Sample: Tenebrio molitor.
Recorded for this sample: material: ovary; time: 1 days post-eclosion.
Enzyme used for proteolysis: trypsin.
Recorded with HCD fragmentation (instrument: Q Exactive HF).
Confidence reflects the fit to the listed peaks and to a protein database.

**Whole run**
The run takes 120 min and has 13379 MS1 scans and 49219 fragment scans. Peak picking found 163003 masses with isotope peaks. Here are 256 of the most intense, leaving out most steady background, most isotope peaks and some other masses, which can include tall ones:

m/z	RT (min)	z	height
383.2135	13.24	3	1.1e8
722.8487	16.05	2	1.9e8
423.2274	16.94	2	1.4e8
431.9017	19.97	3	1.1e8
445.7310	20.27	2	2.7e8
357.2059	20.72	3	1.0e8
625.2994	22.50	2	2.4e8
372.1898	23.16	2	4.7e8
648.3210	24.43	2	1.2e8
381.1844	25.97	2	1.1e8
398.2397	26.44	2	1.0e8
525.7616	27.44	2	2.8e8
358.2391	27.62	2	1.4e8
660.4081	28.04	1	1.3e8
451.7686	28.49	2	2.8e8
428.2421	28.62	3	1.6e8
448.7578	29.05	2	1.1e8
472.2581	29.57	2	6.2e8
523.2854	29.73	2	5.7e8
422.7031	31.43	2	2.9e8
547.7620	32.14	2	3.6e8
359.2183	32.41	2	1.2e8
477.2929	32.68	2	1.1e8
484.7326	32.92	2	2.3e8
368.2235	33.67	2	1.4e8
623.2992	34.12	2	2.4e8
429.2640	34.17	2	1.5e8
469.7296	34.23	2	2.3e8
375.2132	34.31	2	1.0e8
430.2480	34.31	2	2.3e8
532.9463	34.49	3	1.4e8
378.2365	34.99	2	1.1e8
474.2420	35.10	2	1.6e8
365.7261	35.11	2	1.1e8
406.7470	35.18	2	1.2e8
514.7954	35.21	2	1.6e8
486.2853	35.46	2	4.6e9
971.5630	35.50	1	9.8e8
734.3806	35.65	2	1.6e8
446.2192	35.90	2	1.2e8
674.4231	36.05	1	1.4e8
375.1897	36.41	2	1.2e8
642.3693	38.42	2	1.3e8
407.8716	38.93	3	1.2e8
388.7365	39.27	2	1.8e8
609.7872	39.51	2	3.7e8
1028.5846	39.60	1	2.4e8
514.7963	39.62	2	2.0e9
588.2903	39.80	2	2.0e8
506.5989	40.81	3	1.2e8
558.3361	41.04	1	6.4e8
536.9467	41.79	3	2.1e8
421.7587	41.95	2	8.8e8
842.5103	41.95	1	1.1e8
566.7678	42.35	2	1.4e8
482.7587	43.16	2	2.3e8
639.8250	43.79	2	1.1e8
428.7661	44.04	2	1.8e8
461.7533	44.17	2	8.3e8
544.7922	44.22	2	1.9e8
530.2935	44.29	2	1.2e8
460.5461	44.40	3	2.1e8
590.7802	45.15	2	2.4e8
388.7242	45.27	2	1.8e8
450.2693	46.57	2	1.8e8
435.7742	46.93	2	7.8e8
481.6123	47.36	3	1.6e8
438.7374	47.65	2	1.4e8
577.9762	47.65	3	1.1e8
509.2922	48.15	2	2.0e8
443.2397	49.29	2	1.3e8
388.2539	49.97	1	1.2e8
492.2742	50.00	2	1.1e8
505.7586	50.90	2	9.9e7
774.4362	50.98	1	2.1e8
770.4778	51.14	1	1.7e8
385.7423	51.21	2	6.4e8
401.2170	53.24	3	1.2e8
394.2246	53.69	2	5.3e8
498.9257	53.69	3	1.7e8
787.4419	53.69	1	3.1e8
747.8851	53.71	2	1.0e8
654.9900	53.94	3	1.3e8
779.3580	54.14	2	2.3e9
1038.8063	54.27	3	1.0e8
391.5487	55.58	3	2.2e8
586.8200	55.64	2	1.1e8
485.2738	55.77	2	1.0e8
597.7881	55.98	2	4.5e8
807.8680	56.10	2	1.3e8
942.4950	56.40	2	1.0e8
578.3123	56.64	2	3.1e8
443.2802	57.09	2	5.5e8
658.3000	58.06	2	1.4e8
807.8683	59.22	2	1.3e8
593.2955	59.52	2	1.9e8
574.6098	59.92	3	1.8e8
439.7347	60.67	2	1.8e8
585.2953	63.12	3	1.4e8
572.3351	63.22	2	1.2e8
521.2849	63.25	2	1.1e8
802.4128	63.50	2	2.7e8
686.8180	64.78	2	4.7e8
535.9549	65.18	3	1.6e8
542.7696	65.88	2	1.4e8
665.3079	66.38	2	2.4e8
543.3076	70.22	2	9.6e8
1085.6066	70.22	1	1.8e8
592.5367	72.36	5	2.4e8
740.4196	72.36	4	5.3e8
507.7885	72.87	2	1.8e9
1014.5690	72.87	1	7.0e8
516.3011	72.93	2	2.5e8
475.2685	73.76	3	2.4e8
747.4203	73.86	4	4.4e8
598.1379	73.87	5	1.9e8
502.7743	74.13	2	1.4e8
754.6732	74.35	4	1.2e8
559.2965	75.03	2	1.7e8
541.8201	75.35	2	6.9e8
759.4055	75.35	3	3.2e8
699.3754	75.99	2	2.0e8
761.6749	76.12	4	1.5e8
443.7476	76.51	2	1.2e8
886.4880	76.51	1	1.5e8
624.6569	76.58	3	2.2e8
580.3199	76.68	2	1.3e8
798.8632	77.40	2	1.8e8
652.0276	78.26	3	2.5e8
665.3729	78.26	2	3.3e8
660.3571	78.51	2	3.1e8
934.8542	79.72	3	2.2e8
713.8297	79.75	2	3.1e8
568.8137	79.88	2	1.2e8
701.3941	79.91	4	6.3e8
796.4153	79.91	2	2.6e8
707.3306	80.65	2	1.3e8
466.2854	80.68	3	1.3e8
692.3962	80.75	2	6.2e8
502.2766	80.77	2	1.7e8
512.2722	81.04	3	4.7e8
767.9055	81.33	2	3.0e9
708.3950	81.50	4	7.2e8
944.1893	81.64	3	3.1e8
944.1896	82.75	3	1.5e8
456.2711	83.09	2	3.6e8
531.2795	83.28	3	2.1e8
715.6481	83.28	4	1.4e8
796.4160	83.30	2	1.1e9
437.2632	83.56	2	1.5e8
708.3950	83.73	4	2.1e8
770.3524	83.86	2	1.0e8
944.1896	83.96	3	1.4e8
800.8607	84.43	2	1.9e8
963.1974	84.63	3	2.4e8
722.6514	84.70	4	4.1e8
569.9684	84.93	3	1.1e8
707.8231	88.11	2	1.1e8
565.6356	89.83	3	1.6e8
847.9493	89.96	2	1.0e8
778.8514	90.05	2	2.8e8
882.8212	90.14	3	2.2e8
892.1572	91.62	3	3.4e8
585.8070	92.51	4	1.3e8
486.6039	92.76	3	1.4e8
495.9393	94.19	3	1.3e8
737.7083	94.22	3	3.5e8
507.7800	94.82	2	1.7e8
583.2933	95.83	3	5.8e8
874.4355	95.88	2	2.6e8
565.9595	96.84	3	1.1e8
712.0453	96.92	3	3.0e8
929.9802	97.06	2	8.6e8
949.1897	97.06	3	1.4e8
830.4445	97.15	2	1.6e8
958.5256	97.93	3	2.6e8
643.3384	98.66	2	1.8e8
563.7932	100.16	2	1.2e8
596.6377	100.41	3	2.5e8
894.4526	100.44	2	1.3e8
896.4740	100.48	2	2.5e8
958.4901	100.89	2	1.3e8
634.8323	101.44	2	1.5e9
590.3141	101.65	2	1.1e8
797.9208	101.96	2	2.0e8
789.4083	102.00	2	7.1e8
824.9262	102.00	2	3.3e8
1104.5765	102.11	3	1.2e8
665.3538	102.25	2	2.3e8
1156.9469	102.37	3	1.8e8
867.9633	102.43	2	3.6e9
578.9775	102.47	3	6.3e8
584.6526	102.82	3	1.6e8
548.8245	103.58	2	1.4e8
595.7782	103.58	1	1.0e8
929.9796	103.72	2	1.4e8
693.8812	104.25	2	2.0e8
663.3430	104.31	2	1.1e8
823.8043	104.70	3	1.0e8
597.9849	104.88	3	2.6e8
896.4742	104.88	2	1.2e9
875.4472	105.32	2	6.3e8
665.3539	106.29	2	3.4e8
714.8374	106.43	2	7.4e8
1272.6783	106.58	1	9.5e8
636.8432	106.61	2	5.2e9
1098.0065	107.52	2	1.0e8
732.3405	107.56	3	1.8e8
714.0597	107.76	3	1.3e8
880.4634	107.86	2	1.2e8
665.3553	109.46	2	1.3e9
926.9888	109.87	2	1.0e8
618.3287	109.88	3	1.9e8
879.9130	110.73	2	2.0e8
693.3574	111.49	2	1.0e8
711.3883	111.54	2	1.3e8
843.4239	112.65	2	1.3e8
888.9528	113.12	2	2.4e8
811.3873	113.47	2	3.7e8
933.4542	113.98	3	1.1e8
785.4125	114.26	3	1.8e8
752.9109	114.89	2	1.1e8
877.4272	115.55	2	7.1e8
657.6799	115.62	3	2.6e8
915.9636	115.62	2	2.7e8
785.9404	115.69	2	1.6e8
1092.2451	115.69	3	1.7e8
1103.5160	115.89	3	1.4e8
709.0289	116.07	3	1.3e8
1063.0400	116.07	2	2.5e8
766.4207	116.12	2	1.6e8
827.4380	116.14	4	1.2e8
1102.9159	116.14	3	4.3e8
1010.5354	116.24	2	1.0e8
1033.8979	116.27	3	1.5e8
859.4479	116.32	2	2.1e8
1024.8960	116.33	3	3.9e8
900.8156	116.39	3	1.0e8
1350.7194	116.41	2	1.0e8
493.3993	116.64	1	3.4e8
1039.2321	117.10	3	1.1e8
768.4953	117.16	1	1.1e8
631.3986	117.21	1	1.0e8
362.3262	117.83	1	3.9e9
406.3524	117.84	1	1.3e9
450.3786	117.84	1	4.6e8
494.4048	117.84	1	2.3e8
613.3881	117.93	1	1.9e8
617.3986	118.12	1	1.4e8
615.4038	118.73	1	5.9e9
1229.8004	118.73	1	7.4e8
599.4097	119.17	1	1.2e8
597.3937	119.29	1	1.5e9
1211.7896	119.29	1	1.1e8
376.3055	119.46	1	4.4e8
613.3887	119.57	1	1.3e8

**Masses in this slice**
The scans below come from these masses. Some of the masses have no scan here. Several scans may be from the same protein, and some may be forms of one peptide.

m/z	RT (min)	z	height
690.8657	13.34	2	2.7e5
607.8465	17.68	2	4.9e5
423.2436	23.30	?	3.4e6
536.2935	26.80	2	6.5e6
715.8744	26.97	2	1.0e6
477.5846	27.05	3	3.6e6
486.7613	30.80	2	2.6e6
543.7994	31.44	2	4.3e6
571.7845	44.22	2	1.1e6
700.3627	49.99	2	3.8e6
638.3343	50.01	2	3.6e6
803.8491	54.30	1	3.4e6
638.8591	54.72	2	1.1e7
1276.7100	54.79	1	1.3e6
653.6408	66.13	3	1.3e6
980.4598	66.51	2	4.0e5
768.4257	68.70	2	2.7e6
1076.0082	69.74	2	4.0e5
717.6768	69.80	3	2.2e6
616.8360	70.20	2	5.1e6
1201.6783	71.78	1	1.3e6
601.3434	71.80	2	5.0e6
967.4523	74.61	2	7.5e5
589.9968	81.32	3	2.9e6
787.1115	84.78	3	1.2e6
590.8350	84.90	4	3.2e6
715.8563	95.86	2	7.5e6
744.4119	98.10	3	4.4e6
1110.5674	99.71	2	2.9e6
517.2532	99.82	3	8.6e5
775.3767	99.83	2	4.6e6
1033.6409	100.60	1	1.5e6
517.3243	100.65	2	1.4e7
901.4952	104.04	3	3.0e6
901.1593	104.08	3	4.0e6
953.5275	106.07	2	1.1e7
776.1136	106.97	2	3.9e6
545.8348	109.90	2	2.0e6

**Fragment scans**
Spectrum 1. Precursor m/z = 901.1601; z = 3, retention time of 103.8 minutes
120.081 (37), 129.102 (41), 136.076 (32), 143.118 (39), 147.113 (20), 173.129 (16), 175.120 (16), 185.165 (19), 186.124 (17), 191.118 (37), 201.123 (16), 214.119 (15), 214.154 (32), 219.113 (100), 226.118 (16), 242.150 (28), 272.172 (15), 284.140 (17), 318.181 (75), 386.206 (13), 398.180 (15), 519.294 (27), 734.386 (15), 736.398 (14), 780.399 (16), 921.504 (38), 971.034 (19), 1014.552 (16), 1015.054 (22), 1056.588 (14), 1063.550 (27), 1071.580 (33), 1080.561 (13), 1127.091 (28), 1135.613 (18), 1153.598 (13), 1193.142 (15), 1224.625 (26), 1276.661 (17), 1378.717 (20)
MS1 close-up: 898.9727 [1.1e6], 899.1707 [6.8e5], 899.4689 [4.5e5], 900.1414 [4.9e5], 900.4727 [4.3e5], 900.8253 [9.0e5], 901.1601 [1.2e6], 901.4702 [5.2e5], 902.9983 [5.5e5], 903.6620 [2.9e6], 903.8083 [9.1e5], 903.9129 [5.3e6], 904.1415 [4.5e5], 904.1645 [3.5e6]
Fragment annotation:
147.113 y1
1056.588 y9
921.504 y16 2+
971.034 y17 2+
1014.552 y18 2+
1071.580 y19 2+
1135.613 y20 2+
219.113 b2
318.181 b3
129.102 y1-H2O
386.206 y3-NH3
1127.091 y20-NH3 2+
191.118 a2
173.129 VT-CO internal
201.123 VT internal
214.154 IQ-CO internal
242.150 IQ internal
120.081 immonium F
1015.054 y18 2+ iso1
Suggested sequence: AFVIQNSVTTEEIVLRPTLADQQK via the M+1 peak
Assignment confidence: 90%

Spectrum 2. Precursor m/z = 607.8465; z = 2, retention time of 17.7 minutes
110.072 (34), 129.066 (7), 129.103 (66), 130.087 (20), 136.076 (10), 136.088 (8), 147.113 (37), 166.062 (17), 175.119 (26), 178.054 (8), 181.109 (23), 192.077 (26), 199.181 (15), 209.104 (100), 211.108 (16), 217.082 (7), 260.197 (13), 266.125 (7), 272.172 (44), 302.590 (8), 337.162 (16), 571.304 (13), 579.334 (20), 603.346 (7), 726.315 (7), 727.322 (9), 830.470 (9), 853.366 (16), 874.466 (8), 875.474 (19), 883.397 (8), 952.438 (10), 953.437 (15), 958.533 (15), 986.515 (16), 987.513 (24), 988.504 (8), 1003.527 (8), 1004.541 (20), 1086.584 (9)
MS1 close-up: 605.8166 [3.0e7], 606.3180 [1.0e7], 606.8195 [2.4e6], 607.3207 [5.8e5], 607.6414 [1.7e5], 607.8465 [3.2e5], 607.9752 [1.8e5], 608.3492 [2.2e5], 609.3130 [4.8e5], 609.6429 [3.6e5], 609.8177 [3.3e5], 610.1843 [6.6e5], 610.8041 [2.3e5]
Fragment annotation:
175.119 y1
603.346 y5
830.470 y7
958.533 y8
1086.584 y9
Suggested sequence: KQQNIVETVR
Assignment confidence: 90%

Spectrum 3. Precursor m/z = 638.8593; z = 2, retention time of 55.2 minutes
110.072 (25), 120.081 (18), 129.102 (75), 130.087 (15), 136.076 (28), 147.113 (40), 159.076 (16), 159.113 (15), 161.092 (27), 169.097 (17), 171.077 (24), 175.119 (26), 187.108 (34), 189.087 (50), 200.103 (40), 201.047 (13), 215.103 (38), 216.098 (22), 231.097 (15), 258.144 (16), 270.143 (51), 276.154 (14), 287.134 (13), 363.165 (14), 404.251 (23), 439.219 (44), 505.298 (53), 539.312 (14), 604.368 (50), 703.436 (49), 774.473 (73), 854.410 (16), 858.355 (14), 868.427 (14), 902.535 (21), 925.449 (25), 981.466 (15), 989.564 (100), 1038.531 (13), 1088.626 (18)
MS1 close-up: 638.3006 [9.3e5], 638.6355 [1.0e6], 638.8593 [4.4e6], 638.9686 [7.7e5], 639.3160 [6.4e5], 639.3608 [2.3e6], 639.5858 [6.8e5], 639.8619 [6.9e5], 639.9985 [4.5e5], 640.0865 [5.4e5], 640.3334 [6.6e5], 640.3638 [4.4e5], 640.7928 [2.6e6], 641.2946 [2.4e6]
Fragment annotation:
147.113 y1
404.251 y4
505.298 y5
604.368 y6
703.436 y7
774.473 y8
902.535 y9
989.564 y10
1088.626 y11
189.087 b2
129.102 y1-H2O
130.087 y1-NH3
171.077 b2-H2O
270.143 b3-H2O
161.092 a2
159.076 TG internal
159.113 SV-CO internal
169.097 SV-H2O internal
187.108 SV internal
200.103 QA internal
216.098 SQ internal
258.144 VTG internal
287.134 SQA internal
Suggested sequence: TSVSQAVVTGSLK
Assignment confidence: 99%

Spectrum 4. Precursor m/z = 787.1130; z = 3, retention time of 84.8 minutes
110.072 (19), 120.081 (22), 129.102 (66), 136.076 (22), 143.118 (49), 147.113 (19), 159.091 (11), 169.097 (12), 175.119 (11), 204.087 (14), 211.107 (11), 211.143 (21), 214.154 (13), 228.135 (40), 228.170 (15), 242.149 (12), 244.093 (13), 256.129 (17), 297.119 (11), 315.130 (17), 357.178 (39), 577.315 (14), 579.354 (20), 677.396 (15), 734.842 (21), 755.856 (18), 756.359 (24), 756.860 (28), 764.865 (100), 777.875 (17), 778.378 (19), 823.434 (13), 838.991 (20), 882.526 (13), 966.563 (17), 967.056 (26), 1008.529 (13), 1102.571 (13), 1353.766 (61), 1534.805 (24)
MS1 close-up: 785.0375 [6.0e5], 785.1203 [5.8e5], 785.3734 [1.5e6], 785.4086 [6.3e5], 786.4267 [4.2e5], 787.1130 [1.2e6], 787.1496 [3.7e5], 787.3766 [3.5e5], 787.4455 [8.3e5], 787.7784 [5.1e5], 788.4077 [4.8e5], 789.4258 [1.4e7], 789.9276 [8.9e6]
Fragment annotation:
147.113 y1
1353.766 y13
677.396 y13 2+
838.991 y16 2+
882.526 y17 2+
966.563 y19 2+
228.135 b2
357.178 b3
129.102 y1-H2O
211.107 b2-NH3
256.129 PAS internal
297.119 NEA-H2O internal
315.130 NEA internal
579.354 PASPLL internal
110.072 immonium H
120.081 immonium F
Suggested sequence: INEAPASPLLPFTVAHGGQAIKK
Assignment confidence: 90%

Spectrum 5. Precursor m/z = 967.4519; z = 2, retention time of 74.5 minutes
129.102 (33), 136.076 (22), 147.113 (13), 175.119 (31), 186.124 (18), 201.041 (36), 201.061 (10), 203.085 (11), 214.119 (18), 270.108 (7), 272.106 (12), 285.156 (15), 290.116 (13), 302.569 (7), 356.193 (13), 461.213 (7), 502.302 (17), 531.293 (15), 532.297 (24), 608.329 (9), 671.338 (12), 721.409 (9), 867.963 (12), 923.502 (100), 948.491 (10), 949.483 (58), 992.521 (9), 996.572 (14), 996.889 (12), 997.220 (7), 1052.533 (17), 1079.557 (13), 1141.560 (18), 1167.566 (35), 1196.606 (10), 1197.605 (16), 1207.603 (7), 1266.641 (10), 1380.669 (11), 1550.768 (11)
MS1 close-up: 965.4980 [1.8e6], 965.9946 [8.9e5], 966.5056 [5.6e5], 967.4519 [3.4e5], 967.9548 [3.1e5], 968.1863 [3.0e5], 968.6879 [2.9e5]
Fragment annotation:
147.113 y1
502.302 y5
1052.533 y10
1167.566 y11
1266.641 y12
1380.669 y13
203.085 b2
290.116 b3
129.102 y1-H2O
948.491 y9-NH3
272.106 b3-H2O
285.156 VNA internal
356.193 VNAA internal
136.076 immonium Y
Suggested sequence: MASYTNVDSSNYVNAAVK
Assignment confidence: 90%

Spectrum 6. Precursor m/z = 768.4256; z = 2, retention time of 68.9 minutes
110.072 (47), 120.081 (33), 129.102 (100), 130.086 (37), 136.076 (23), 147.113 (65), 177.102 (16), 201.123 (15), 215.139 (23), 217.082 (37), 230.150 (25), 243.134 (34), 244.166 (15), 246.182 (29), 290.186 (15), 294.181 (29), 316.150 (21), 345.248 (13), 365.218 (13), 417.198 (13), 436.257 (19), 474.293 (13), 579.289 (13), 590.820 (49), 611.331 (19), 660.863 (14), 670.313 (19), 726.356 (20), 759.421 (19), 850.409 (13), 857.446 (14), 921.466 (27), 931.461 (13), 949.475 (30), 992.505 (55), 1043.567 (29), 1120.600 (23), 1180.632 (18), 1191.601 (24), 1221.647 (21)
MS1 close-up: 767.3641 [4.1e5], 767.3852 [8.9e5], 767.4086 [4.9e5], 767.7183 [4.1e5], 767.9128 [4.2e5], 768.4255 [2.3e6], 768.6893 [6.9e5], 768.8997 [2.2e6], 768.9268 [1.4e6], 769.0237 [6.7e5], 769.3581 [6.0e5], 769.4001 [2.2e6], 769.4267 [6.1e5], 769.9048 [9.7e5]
Fragment annotation:
147.113 y1
246.182 y2
345.248 y3
474.293 y4
1043.567 y9
1180.632 y10
590.820 y10 2+
243.134 b2
850.409 b7
949.475 b8
1191.601 b10
129.102 y1-H2O
130.086 y1-NH3
931.461 b8-H2O
215.139 a2
759.421 p-H2O 2+
110.072 immonium H
Suggested sequence: ELIHNDQVIEVVK
Assignment confidence: 99%

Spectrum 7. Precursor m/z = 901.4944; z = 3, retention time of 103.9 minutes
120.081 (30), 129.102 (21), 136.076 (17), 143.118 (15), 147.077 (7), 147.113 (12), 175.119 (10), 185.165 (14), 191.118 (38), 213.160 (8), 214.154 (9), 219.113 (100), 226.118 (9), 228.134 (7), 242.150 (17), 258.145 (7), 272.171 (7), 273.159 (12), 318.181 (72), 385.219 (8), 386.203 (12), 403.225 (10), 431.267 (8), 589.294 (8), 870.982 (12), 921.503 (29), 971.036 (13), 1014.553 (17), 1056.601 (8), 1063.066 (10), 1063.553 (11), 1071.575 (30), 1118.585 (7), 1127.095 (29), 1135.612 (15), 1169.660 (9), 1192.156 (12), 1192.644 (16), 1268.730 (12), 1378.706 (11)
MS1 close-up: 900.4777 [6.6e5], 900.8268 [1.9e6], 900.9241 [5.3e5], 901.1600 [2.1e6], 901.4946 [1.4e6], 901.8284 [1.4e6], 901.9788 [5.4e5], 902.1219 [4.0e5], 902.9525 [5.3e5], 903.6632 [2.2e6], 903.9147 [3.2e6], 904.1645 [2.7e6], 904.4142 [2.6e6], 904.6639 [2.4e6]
Fragment annotation:
147.113 y1
403.225 y3
589.294 y5
1169.660 y10
1268.730 y11
870.982 y15 2+
921.503 y16 2+
971.036 y17 2+
1014.553 y18 2+
1071.575 y19 2+
1135.612 y20 2+
1192.156 y21 2+
219.113 b2
318.181 b3
431.267 b4
129.102 y1-H2O
258.145 y2-NH3
385.219 y3-H2O
386.203 y3-NH3
1063.066 y19-NH3 2+
1127.095 y20-NH3 2+
191.118 a2
185.165 VI-CO internal
213.160 VI internal
214.154 IQ-CO internal
242.150 IQ internal
120.081 immonium F
Suggested sequence: AFVIQNSVTTEEIVLRPTLADQQK via the M+2 peak
Assignment confidence: 99%

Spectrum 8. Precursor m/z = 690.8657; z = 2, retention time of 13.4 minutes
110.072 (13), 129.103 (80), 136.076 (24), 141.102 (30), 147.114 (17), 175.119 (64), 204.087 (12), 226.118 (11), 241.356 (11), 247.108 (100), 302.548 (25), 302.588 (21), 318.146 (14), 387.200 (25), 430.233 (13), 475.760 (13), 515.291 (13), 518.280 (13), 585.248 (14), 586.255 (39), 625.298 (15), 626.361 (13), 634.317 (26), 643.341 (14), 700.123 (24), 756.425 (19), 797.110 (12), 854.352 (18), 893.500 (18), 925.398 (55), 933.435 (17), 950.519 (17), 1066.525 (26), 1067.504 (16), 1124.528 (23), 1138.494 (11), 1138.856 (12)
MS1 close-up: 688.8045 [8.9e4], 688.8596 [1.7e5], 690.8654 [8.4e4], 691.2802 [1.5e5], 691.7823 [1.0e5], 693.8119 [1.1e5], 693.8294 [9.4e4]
Fragment annotation:
175.119 y1
387.200 y3
515.291 y4
643.341 y5
756.425 y6
893.500 y7
950.519 y8
475.760 y8 2+
634.317 y11 2+
625.298 b6
110.072 immonium H
Suggested sequence: ISTEGHIQKPDR
Assignment confidence: 99%

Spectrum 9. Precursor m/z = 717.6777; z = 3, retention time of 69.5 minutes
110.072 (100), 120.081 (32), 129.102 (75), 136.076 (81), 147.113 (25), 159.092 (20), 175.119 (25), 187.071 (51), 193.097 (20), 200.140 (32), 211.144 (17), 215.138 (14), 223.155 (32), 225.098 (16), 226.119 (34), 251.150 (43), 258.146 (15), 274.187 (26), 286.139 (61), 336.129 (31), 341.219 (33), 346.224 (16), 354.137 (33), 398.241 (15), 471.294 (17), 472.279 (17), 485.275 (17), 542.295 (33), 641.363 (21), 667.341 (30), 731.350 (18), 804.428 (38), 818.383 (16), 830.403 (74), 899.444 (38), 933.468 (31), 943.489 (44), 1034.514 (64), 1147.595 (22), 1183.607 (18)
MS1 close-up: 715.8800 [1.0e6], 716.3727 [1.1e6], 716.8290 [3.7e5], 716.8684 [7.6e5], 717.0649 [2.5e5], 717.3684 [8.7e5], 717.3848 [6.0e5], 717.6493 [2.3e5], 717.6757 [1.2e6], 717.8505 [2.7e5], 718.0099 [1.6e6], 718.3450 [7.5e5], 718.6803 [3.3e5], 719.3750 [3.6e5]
Fragment annotation:
175.119 y1
274.187 y2
667.341 y5
830.403 y6
943.489 y7
899.444 y14 2+
354.137 b3
336.129 b3-H2O
110.072 immonium H
136.076 immonium Y
159.092 immonium W
Suggested sequence: SEHPAWEENKLYTYEVR
Assignment confidence: 90%

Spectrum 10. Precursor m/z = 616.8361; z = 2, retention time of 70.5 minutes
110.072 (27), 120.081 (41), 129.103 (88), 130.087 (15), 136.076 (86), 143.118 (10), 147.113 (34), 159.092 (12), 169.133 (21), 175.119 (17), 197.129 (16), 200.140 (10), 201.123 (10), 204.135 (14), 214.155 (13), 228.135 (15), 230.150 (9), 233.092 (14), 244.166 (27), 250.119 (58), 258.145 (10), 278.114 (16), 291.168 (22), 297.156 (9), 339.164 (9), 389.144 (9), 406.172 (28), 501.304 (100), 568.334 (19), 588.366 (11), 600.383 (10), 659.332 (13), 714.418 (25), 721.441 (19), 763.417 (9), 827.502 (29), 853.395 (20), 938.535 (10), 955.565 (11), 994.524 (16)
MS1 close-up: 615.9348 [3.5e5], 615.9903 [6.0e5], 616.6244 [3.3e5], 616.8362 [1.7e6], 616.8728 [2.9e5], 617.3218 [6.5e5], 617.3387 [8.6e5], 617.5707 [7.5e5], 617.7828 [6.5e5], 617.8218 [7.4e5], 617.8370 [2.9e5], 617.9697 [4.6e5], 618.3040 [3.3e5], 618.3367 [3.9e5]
Fragment annotation:
147.113 y1
204.135 y2
291.168 y3
501.304 y5
600.383 y6
714.418 y7
827.502 y8
955.565 y9
278.114 b2
406.172 b3
129.103 y1-H2O
130.087 y1-NH3
938.535 y9-NH3
389.144 b3-NH3
250.119 a2
169.133 VP-CO internal
197.129 VP internal
200.140 IN-CO internal
201.123 LS internal
228.135 IN internal
258.145 LSG internal
136.076 immonium Y
Suggested sequence: NYQINVPLSGK
Assignment confidence: 99%

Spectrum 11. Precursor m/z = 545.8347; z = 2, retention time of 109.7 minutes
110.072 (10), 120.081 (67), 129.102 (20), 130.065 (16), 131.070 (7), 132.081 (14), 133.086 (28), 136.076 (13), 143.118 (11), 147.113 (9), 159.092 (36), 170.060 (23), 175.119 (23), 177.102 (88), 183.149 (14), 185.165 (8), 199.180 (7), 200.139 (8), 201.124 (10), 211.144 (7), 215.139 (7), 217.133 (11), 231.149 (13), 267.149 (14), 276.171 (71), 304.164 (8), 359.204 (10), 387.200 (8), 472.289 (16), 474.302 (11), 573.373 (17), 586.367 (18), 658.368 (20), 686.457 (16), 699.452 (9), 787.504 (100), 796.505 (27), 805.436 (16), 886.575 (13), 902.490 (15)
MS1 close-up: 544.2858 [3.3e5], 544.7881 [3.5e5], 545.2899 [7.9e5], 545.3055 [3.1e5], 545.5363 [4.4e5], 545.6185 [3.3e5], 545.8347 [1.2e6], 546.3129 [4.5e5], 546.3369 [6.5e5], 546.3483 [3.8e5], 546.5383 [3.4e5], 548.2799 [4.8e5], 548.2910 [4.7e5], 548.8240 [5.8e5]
Fragment annotation:
175.119 y1
474.302 y4
573.373 y5
686.457 y6
787.504 y7
886.575 y8
304.164 b2
387.200 b3-H2O
177.102 a1
276.171 a2
201.124 VT internal
215.139 TL internal
120.081 immonium F
Suggested sequence: (+57.02)-FVTLVSLVR
Assignment confidence: 85%
Not ruled out: anything else (15%)

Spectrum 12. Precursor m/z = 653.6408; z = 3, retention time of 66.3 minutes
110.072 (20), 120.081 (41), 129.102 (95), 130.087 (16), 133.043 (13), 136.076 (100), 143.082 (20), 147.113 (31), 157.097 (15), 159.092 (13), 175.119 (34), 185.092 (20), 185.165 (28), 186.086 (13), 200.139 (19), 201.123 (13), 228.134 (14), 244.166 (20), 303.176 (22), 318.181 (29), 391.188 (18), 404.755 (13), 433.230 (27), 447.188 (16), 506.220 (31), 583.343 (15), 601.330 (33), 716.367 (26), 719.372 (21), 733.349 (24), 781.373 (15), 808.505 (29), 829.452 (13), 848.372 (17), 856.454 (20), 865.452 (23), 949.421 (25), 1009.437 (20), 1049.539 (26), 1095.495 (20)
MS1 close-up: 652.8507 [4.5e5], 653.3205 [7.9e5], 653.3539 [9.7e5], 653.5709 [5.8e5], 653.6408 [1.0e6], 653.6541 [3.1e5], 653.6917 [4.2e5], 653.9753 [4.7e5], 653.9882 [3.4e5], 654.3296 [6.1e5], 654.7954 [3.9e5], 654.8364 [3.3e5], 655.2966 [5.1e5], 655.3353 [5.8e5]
Fragment annotation:
175.119 y1
506.220 y4
733.349 y6
848.372 y7
949.421 y8
719.372 b6
120.081 immonium F
136.076 immonium Y
Suggested sequence: KLNFESYQTDNLDSER
Assignment confidence: 90%

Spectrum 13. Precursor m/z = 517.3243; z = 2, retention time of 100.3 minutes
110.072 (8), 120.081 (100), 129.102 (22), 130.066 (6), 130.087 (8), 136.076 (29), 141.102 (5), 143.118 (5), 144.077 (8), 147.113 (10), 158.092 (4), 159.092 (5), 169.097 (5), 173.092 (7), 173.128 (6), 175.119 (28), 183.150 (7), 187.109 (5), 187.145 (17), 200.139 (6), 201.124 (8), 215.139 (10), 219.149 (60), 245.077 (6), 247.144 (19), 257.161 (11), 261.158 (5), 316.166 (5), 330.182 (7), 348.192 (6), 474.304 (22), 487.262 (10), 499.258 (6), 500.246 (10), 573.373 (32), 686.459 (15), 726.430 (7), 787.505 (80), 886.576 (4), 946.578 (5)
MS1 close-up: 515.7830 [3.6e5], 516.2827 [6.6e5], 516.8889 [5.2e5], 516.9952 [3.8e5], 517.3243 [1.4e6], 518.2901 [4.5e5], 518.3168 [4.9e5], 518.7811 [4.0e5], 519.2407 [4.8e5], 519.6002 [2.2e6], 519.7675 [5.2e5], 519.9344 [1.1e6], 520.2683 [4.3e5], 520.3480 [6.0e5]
Relative to scan 11, this peptide measures about 57.02 Da lighter. Shared peaks include scan 11's y1, y4, y5, y6, y7 and y8. Moved by the same mass: that scan's b2 to 247.144.
Fragment annotation:
175.119 y1
474.304 y4
573.373 y5
686.459 y6
787.505 y7
886.576 y8
247.144 b2
348.192 b3
158.092 y1-NH3
257.161 y2-NH3
330.182 b3-H2O
219.149 a2
169.097 VS-H2O internal
173.128 VT-CO internal
187.109 VS internal
187.145 TL-CO internal
201.124 VT internal
215.139 TL internal
120.081 immonium F
Suggested sequence: FVTLVSLVR
Assignment confidence: 99%

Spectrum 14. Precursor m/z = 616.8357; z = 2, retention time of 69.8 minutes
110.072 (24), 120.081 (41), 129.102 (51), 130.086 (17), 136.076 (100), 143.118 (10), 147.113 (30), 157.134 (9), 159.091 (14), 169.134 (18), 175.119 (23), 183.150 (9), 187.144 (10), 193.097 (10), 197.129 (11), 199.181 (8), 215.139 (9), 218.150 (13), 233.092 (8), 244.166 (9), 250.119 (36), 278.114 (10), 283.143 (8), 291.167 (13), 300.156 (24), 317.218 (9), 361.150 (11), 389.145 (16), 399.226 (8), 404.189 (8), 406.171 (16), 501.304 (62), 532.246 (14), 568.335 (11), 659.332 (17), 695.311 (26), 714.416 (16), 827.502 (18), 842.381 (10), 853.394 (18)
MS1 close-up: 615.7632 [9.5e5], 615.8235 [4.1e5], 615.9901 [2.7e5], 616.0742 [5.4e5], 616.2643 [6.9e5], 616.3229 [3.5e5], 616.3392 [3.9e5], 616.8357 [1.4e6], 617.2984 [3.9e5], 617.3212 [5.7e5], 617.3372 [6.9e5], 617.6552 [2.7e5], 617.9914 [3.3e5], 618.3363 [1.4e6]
Same precursor as scan 10. The peaks in common include that scan's b2, b3, y1, y3, y5, y7 and y8.
Fragment annotation:
147.113 y1
291.167 y3
501.304 y5
714.416 y7
827.502 y8
278.114 b2
406.171 b3
129.102 y1-H2O
130.086 y1-NH3
389.145 b3-NH3
250.119 a2
169.134 VP-CO internal
197.129 VP internal
136.076 immonium Y
Suggested sequence: NYQINVPLSGK
Assignment confidence: 99%

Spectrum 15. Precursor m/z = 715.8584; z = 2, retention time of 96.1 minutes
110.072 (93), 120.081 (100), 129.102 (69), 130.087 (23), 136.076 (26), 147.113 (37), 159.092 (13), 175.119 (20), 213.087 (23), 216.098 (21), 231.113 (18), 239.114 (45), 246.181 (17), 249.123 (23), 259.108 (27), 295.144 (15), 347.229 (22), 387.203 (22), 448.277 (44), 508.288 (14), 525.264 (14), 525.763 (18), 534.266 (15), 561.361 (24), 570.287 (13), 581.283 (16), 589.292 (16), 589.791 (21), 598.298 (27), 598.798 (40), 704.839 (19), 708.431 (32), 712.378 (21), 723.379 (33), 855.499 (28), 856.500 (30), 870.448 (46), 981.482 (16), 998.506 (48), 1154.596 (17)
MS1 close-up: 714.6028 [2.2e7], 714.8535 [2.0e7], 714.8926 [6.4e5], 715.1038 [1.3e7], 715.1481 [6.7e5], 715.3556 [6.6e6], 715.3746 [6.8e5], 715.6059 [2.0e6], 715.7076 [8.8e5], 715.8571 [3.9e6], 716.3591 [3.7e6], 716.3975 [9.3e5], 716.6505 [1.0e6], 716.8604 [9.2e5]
Fragment annotation:
175.119 y1
508.288 y4
723.379 y6
870.448 y7
998.506 y8
1154.596 y10
981.482 y8-NH3
259.108 b2-H2O
249.123 a2
120.081 immonium F
136.076 immonium Y
Suggested sequence: EFGVQFSQGYLR
Assignment confidence: 99%

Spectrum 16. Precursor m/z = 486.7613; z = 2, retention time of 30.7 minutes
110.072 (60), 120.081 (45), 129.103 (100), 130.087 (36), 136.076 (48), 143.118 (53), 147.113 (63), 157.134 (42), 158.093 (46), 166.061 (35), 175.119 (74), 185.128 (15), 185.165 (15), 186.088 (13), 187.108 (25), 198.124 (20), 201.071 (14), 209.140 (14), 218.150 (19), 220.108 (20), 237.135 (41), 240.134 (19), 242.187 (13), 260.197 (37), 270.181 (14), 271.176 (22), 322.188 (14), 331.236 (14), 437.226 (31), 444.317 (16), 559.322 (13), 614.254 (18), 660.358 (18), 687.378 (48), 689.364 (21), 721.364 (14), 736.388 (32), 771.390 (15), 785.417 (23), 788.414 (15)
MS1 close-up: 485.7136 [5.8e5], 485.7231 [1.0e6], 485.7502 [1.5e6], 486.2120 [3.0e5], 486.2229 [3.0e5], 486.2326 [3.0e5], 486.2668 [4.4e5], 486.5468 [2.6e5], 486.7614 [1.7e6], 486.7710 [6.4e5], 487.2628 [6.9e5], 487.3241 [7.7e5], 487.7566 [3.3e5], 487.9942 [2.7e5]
Fragment annotation:
147.113 y1
260.197 y2
736.388 y6
437.226 y7 2+
237.135 b2
129.103 y1-H2O
130.087 y1-NH3
242.187 y2-H2O
209.140 a2
110.072 immonium H
120.081 immonium F
Suggested sequence: VHAEFEIK
Assignment confidence: 99%

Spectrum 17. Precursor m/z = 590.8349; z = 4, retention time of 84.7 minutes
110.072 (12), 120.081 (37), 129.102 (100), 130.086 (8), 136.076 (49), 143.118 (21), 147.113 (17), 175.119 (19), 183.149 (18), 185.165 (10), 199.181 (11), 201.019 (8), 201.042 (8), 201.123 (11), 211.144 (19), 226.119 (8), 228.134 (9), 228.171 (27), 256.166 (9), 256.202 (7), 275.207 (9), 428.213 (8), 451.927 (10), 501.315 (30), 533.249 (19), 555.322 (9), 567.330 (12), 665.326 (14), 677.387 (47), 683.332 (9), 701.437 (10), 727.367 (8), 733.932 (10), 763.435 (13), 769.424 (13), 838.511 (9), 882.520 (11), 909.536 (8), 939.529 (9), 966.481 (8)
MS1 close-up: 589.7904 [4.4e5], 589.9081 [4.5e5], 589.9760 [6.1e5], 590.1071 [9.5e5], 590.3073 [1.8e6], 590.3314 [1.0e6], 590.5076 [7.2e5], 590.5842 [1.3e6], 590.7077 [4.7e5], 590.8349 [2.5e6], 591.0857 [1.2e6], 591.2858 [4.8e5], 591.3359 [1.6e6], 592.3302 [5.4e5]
Fragment annotation:
147.113 y1
275.207 y2
701.437 y7
909.536 y9
555.322 y11 2+
677.387 y13 2+
451.927 y13 3+
733.932 y14 2+
882.520 y17 2+
228.134 b2
428.213 b4
683.332 b7
129.102 y1-H2O
130.086 y1-NH3
665.326 b7-H2O
110.072 immonium H
120.081 immonium F
Suggested sequence: INEAPASPLLPFTVAHGGQAIKK via the M+1 peak
Assignment confidence: 99%

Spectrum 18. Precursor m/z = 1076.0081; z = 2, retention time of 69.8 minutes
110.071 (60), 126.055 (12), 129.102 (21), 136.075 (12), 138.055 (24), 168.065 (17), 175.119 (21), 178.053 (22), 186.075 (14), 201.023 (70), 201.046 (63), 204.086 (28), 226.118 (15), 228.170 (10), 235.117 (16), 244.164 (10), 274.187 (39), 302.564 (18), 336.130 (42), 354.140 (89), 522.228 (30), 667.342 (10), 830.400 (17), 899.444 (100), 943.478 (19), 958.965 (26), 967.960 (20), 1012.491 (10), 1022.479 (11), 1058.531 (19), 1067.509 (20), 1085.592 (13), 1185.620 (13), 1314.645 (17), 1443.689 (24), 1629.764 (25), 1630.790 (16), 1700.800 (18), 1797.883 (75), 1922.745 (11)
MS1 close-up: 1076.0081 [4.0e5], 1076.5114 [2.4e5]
The same neutral mass as scan 9, at another charge and at about the same time. Recurring here: scan 9's b3, y1, y2, y5, y6, y7 and y14 2+.
Fragment annotation:
175.119 y1
274.187 y2
667.342 y5
830.400 y6
943.478 y7
1185.620 y9
1314.645 y10
1443.689 y11
1629.764 y12
1700.800 y13
1797.883 y14
899.444 y14 2+
967.960 y15 2+
354.140 b3
522.228 b5
958.965 y15-H2O 2+
336.130 b3-H2O
1067.509 p-NH3 2+
235.117 HP internal
110.071 immonium H
136.075 immonium Y
Suggested sequence: SEHPAWEENKLYTYEVR
Assignment confidence: 99%

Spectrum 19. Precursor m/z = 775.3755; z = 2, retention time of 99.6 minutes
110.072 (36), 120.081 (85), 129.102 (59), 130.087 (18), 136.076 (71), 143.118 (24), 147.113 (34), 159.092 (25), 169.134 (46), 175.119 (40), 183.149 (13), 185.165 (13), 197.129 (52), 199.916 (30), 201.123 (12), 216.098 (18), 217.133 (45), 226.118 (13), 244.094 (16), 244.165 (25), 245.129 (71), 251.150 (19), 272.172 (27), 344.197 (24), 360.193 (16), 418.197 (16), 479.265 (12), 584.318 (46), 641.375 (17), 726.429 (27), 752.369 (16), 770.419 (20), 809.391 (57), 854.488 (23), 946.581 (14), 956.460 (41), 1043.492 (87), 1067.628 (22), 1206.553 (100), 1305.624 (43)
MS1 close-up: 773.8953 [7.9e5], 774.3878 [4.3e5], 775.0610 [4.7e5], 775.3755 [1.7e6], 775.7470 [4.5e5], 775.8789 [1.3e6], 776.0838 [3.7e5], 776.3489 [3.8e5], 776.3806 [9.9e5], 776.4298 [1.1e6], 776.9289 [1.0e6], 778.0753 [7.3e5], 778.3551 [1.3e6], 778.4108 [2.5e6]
Fragment annotation:
175.119 y1
752.369 y6
809.391 y7
956.460 y8
1043.492 y9
1206.553 y10
1305.624 y11
245.129 b2
344.197 b3
217.133 a2
169.134 PV-CO internal
197.129 PV internal
216.098 NT internal
360.193 PVY internal
120.081 immonium F
136.076 immonium Y
Suggested sequence: FPVYSFGSFNTQR
Assignment confidence: 99%

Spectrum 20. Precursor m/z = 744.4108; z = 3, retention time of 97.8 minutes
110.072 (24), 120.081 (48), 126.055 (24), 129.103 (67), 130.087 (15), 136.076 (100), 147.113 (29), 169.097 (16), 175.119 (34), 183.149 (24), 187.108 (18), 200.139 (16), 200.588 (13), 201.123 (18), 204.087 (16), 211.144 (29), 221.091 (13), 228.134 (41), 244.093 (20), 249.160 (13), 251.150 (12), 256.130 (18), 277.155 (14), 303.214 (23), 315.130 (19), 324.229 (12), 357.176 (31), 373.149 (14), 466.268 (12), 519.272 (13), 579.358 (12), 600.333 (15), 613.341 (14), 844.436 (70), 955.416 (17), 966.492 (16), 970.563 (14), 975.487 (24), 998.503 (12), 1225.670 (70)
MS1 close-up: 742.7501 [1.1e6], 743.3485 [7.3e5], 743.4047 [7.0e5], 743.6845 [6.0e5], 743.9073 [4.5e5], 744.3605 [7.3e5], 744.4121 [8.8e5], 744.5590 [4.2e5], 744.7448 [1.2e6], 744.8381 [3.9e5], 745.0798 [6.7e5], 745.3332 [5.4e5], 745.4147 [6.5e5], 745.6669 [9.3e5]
Relative to scan 4, this peptide measures about 128.11 Da lighter. Recurring here: scan 4's b2, b3 and y1. Moved by the same mass, divided by the ion's charge: that scan's y13 to 1225.670 (y12 here), y13 2+ to 613.341 (y12 2+ here).
Fragment annotation:
147.113 y1
1225.670 y12
613.341 y12 2+
228.134 b2
357.176 b3
129.103 y1-H2O
130.087 y1-NH3
200.139 a2
256.130 PAS internal
315.130 NEA internal
324.229 PLL internal
466.268 PASPL internal
110.072 immonium H
120.081 immonium F
Suggested sequence: INEAPASPLLPFTVAHGGQAIK
Assignment confidence: 60%
Not ruled out: anything else (40%)

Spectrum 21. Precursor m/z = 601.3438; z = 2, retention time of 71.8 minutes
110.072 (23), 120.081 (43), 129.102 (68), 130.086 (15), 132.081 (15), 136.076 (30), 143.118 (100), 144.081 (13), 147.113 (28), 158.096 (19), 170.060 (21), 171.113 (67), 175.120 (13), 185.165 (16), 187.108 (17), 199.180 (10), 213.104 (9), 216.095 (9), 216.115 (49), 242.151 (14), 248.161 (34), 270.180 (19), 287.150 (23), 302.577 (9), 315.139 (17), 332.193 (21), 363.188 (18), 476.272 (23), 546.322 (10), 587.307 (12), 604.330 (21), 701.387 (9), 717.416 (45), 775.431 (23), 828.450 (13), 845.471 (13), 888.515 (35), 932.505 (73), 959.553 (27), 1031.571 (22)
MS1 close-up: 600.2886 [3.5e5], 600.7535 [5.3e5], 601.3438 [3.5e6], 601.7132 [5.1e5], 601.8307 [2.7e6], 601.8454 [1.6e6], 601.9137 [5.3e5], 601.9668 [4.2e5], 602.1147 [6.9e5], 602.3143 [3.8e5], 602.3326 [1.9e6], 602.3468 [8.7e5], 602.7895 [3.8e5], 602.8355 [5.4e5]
Fragment annotation:
147.113 y1
248.161 y2
363.188 y3
476.272 y4
604.330 y5
717.416 y6
845.471 y7
932.505 y8
1031.571 y9
171.113 b2
270.180 b3
129.102 y1-H2O
130.086 y1-NH3
587.307 y5-NH3
828.450 y7-NH3
143.118 a2
187.108 VS internal
242.151 QL internal
Suggested sequence: GIVSQLQLDTK
Assignment confidence: 99%

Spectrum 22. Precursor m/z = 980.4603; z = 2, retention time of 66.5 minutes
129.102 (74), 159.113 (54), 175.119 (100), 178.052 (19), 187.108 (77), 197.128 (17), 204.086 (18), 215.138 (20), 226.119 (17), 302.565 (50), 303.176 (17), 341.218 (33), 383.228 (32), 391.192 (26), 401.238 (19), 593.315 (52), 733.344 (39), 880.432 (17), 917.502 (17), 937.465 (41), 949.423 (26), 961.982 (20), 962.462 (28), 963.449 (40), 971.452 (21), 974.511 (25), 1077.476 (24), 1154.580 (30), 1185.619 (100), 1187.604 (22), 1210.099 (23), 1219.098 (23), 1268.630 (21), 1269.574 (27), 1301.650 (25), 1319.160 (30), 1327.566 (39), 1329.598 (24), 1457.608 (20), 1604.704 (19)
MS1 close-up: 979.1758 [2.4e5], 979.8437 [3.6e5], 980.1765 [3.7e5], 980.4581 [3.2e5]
Fragment annotation:
175.119 y1
391.192 y3
733.344 y6
949.423 y8
1077.476 y9
1327.566 y11
971.452 p-NH3 2+
Suggested sequence: KLNFESYQTDNLDSER via the M+1 peak
Assignment confidence: 90%

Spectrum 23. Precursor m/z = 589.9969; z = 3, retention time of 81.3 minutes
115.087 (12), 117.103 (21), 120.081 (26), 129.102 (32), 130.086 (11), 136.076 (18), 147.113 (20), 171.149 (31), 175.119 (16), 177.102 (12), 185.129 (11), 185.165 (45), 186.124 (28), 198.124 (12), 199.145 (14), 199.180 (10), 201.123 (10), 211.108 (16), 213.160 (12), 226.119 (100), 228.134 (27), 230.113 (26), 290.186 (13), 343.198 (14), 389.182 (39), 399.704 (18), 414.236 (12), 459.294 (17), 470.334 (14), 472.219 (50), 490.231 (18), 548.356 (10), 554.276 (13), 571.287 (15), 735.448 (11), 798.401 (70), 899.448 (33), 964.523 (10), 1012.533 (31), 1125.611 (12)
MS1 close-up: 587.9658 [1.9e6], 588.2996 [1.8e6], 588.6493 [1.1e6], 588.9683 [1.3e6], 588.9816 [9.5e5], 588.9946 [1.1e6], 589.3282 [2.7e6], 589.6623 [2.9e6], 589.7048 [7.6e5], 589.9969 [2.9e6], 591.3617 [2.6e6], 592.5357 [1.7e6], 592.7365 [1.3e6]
Fragment annotation:
175.119 y1
554.276 y4
798.401 y6
399.704 y6 2+
899.448 y7
1012.533 y8
1125.611 y9
228.134 b2
211.108 b2-NH3
343.198 TQL internal
414.236 TQLA internal
120.081 immonium F
Suggested sequence: VQTQLAIITPFNHQR via the M+2 peak
Assignment confidence: 99%

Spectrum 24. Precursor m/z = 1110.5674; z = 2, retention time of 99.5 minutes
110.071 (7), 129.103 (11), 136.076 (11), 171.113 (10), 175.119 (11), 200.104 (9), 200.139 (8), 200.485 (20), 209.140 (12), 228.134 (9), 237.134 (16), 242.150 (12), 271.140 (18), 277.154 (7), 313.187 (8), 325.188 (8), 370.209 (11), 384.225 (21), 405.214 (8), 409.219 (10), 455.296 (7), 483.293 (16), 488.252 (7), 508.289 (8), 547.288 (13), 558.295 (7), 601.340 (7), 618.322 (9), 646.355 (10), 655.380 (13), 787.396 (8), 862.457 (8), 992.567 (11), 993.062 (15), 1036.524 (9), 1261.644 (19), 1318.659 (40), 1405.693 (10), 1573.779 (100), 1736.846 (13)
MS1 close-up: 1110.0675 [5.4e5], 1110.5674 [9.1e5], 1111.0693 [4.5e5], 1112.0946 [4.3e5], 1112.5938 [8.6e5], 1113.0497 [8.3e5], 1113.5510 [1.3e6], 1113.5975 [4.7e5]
Fragment annotation:
175.119 y1
409.219 y3
508.289 y4
862.457 y7
1036.524 y9
1318.659 y12
1405.693 y13
1573.779 y15
787.396 y15 2+
1736.846 y16
171.113 b2
242.150 b3
370.209 b4
483.293 b5
646.355 b6
455.296 a5
200.104 AQ internal
271.140 AAQ internal
277.154 LY internal
313.187 AQL internal
384.225 AAQL internal
405.214 QLY internal
136.076 immonium Y
Suggested sequence: VAAQLYPASPGQSSPAWVAYR via the M+1 peak
Assignment confidence: 99%

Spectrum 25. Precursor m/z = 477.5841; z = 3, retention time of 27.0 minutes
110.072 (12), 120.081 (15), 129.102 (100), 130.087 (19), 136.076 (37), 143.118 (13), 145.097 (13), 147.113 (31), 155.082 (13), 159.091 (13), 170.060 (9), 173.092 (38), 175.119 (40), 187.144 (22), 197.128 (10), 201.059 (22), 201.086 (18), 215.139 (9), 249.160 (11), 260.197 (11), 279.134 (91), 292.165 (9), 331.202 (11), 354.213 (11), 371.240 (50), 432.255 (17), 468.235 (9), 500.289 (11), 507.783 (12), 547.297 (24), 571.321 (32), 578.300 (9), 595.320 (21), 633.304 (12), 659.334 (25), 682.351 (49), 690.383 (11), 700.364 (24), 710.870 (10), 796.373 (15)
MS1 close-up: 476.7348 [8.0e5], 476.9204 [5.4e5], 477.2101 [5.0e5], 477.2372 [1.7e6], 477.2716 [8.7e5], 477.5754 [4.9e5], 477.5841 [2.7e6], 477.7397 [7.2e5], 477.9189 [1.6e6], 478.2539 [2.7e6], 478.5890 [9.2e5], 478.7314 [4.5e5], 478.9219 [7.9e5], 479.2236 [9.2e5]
Fragment annotation:
175.119 y1
371.240 y3
500.289 y4
571.321 y5
700.364 y6
659.334 y11 2+
547.297 b4
354.213 y3-NH3
682.351 y6-H2O
249.160 a2
136.076 immonium Y
Suggested sequence: IYRNPSEAEPVR
Assignment confidence: 99%

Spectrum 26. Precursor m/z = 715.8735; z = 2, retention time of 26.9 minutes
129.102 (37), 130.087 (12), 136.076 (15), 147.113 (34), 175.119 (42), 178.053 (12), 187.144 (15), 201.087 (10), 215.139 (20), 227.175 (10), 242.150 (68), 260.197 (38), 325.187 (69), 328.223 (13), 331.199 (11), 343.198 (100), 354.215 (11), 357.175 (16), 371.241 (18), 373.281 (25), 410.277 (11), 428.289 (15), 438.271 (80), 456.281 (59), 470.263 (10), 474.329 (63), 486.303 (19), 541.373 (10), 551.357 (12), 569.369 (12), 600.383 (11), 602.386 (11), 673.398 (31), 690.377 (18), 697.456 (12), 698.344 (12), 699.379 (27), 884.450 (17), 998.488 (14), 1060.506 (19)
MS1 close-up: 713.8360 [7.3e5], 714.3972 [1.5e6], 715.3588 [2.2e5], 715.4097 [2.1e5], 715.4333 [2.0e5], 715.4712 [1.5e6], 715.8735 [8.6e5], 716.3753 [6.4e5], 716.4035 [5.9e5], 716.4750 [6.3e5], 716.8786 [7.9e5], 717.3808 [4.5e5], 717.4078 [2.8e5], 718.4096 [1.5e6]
Fragment annotation:
175.119 y1
371.241 y3
884.450 y8
998.488 y9
1060.506 b9
354.215 y3-NH3
136.076 immonium Y
Suggested sequence: IYRNPSEAEPVR
Assignment confidence: 90%

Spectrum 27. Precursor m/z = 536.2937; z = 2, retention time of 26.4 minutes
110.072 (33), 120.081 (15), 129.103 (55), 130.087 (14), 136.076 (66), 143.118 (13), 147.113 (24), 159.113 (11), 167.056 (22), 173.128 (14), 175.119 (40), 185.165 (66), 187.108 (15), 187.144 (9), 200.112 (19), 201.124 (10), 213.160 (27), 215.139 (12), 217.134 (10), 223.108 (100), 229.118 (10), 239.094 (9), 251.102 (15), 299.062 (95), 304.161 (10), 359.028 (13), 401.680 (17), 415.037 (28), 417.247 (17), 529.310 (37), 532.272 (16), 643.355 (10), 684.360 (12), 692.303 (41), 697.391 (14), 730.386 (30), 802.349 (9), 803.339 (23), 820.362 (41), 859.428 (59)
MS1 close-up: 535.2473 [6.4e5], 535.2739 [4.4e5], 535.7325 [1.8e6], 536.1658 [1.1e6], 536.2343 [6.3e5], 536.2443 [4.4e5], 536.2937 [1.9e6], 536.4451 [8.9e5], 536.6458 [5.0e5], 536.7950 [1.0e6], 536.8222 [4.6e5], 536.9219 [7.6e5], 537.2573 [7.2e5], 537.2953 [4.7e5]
Fragment annotation:
175.119 y1
529.310 y5
643.355 y6
730.386 y7
859.428 y8
213.160 b2
185.165 a2
Suggested sequence: LVESNPTVGR
Assignment confidence: 99%

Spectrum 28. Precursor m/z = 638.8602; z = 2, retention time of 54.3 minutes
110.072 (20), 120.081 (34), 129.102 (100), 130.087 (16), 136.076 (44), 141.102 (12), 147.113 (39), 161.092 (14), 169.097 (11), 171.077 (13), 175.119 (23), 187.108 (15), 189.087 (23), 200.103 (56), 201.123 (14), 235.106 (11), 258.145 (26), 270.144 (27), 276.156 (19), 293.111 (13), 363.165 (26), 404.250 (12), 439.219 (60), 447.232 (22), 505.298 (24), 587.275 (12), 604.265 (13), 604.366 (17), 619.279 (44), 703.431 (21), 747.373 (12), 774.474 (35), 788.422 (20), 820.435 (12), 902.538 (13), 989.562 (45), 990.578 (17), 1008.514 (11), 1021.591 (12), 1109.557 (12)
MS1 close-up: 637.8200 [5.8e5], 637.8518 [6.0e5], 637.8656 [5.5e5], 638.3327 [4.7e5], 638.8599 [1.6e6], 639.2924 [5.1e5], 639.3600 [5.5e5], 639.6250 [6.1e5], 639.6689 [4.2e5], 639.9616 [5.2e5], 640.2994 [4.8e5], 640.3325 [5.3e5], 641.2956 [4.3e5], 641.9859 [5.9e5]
The same precursor as scan 3. The peaks in common include that scan's y1, y4, y5, y6, y7, y8, y9 and y10.
Fragment annotation:
147.113 y1
404.250 y4
505.298 y5
604.366 y6
703.431 y7
774.474 y8
902.538 y9
989.562 y10
189.087 b2
129.102 y1-H2O
130.087 y1-NH3
171.077 b2-H2O
270.144 b3-H2O
161.092 a2
258.145 VTG internal
Suggested sequence: TSVSQAVVTGSLK
Assignment confidence: 99%

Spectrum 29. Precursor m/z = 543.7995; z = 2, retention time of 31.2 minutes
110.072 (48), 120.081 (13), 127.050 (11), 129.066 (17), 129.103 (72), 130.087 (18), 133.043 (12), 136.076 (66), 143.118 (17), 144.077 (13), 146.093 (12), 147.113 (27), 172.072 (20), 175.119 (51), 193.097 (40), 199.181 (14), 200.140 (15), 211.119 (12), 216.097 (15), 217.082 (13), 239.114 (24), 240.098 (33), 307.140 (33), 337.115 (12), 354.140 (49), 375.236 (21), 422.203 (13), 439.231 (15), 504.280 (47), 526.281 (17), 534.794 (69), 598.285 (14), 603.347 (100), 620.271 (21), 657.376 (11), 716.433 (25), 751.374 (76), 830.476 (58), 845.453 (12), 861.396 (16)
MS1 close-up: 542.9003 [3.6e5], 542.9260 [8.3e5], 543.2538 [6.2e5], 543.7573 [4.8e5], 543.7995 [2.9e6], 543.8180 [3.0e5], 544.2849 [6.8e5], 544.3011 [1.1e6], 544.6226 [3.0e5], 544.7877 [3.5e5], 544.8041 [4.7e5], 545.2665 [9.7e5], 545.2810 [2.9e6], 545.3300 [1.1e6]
Relative to scan 2, this peptide measures about 128.09 Da lighter. The peaks in common include that scan's y1, y5 and y7.
Fragment annotation:
175.119 y1
375.236 y3
504.280 y4
603.347 y5
716.433 y6
830.476 y7
239.114 b2-H2O
240.098 b2-NH3
354.140 b3-NH3
534.794 p-H2O 2+
Suggested sequence: QQNIVETVR
Assignment confidence: 99%

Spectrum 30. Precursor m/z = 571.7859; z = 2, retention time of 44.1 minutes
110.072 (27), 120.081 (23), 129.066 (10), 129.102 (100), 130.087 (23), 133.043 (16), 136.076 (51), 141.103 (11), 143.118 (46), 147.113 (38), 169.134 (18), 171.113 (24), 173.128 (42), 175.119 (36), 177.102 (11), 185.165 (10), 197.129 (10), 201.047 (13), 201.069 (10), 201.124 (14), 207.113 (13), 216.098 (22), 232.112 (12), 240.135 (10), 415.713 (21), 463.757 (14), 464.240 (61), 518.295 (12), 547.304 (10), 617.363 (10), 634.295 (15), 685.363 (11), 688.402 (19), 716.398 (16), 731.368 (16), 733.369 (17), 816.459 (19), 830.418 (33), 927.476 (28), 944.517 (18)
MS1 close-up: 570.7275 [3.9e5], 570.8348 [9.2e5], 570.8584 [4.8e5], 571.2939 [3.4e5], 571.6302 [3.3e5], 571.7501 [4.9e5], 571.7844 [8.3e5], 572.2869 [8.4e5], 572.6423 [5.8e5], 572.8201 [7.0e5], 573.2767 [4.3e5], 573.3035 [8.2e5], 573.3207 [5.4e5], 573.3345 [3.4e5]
Fragment annotation:
175.119 y1
547.304 y4
733.369 y6
830.418 y7
415.713 y7 2+
927.476 y8
464.240 y8 2+
216.098 b2
Suggested sequence: TNPPADMLQR
Assignment confidence: 85%
Not ruled out: anything else (15%)

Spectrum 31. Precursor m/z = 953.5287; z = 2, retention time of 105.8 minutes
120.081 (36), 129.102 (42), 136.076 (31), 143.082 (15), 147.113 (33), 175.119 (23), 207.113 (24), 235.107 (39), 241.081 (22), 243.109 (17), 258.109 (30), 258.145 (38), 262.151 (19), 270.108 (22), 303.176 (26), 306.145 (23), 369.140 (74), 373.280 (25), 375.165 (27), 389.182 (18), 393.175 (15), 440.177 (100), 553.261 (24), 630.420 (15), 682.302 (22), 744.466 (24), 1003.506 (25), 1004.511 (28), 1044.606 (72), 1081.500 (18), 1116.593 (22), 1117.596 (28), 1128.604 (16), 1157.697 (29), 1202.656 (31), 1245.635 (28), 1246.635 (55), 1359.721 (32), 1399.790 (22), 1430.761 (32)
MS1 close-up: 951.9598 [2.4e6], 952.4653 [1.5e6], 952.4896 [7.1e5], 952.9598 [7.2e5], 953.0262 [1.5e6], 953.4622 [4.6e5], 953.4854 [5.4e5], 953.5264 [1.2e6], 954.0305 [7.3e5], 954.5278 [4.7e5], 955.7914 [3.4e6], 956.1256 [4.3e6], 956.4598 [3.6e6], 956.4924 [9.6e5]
Fragment annotation:
147.113 y1
373.280 y3
630.420 y6
744.466 y7
1044.606 y10
1157.697 y11
1399.790 y13
235.107 b2
306.145 b3
393.175 b4
129.102 y1-H2O
375.165 b4-H2O
207.113 a2
258.145 SGI internal
120.081 immonium F
Suggested sequence: SFASLNQISNVNSGILIK via the M+1 peak
Assignment confidence: 99%

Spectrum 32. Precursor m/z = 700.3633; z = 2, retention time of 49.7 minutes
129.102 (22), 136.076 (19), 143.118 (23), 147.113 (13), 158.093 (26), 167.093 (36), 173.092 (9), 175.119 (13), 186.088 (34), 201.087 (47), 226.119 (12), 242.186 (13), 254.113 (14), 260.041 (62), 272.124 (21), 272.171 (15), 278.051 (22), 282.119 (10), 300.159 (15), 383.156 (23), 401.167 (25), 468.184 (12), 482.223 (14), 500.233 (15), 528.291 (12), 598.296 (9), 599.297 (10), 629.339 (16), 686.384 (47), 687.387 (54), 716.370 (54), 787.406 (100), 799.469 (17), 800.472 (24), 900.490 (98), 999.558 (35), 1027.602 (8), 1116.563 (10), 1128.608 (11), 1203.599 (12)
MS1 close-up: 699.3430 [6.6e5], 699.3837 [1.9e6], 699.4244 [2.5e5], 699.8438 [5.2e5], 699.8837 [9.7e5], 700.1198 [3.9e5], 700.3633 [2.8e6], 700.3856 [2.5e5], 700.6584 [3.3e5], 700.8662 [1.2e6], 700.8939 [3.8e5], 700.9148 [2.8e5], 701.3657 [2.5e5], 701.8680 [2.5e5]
Fragment annotation:
175.119 y1
272.171 y2
528.291 y5
629.339 y6
716.370 y7
787.406 y8
900.490 y9
999.558 y10
1128.608 y11
201.087 b2
272.124 b3
401.167 b4
500.233 b5
158.093 y1-NH3
254.113 b3-H2O
383.156 b4-H2O
482.223 b5-H2O
173.092 a2
186.088 AN internal
Suggested sequence: EAAEVIASTANAPR
Assignment confidence: 99%

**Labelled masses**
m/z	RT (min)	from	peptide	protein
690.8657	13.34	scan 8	ISTEGHIQKPDR	Vitellogenin (A0A8J6HJW5)
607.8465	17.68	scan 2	KQQNIVETVR	Vitellogenin (A0A8J6HJW5)
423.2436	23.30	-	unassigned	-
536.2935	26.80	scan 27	LVESNPTVGR	Vitellogenin (A0A8J6HJW5)
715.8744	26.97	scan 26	IYRNPSEAEPVR	Vitellogenin (A0A8J6HJW5)
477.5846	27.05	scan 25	IYRNPSEAEPVR	Vitellogenin (A0A8J6HJW5)
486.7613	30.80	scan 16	VHAEFEIK	Vitellogenin (A0A8J6HJW5)
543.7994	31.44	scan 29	QQNIVETVR	Vitellogenin (A0A8J6HJW5)
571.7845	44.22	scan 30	TNPPADMLQR	Vitellogenin (A0A8J6HJW5)
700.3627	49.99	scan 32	EAAEVIASTANAPR	Vitellogenin (A0A8J6HJW5)
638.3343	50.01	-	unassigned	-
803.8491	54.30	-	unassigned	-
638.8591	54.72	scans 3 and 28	TSVSQAVVTGSLK	Vitellogenin (A0A8J6HJW5)
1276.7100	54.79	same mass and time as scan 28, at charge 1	TSVSQAVVTGSLK	Vitellogenin (A0A8J6HJW5)
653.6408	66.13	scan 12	KLNFESYQTDNLDSER	Vitellogenin (A0A8J6HJW5)
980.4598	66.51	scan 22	KLNFESYQTDNLDSER via the M+1 peak	Vitellogenin (A0A8J6HJW5)
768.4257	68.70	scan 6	ELIHNDQVIEVVK	Vitellogenin (A0A8J6HJW5)
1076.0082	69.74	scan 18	SEHPAWEENKLYTYEVR	Vitellogenin (A0A8J6HJW5)
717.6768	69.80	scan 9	SEHPAWEENKLYTYEVR	Vitellogenin (A0A8J6HJW5)
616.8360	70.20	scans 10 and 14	NYQINVPLSGK	Vitellogenin (A0A8J6HJW5)
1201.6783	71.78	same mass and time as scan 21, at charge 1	GIVSQLQLDTK	Vitellogenin (A0A8J6HJW5)
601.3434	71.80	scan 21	GIVSQLQLDTK	Vitellogenin (A0A8J6HJW5)
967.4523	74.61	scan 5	MASYTNVDSSNYVNAAVK	Vitellogenin (A0A8J6HJW5)
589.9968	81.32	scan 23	VQTQLAIITPFNHQR via the M+2 peak	Vitellogenin (A0A8J6HJW5)
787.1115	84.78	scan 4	INEAPASPLLPFTVAHGGQAIKK	Vitellogenin (A0A8J6HJW5)
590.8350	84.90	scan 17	INEAPASPLLPFTVAHGGQAIKK via the M+1 peak	Vitellogenin (A0A8J6HJW5)
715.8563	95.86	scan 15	EFGVQFSQGYLR	Vitellogenin (A0A8J6HJW5)
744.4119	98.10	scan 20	INEAPASPLLPFTVAHGGQAIK (uncertain)	Vitellogenin (A0A8J6HJW5), if the peptide is right
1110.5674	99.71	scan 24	VAAQLYPASPGQSSPAWVAYR via the M+1 peak	Vitellogenin (A0A8J6HJW5)
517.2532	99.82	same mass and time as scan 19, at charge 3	FPVYSFGSFNTQR	Vitellogenin (A0A8J6HJW5)
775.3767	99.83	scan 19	FPVYSFGSFNTQR	Vitellogenin (A0A8J6HJW5)
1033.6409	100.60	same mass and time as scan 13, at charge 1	FVTLVSLVR	Vitellogenin (A0A8J6HJW5)
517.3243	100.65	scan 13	FVTLVSLVR	Vitellogenin (A0A8J6HJW5)
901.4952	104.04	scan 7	AFVIQNSVTTEEIVLRPTLADQQK via the M+2 peak	Vitellogenin (A0A8J6HJW5)
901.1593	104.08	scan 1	AFVIQNSVTTEEIVLRPTLADQQK via the M+1 peak	Vitellogenin (A0A8J6HJW5)
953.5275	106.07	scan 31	SFASLNQISNVNSGILIK via the M+1 peak	Vitellogenin (A0A8J6HJW5)
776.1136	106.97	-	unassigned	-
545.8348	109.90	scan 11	(+57.02)-FVTLVSLVR	Vitellogenin (A0A8J6HJW5)

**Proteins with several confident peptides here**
- Scans 1, 2, 3, 4, 5, 6, 7, 8, 9, 10, 11, 12, 13, 14, 15, 16, 17, 18, 19, 21, 22, 23, 24, 25, 26, 27, 28, 29, 30, 31 and 32: 23 peptides of Vitellogenin (GEV33_007113, A0A8J6HJW5). These scans cover residues 17-33, 36-53, 136-146, 204-216, 254-290, 382-397, 405-436, 461-469, 479-499, 527-540, 591-603, 676-685, 691-702, 712-739, 771-782, 975-994, 1001-1015 and 1023-1033 of its 3576 residues. Scan 20 may belong here too.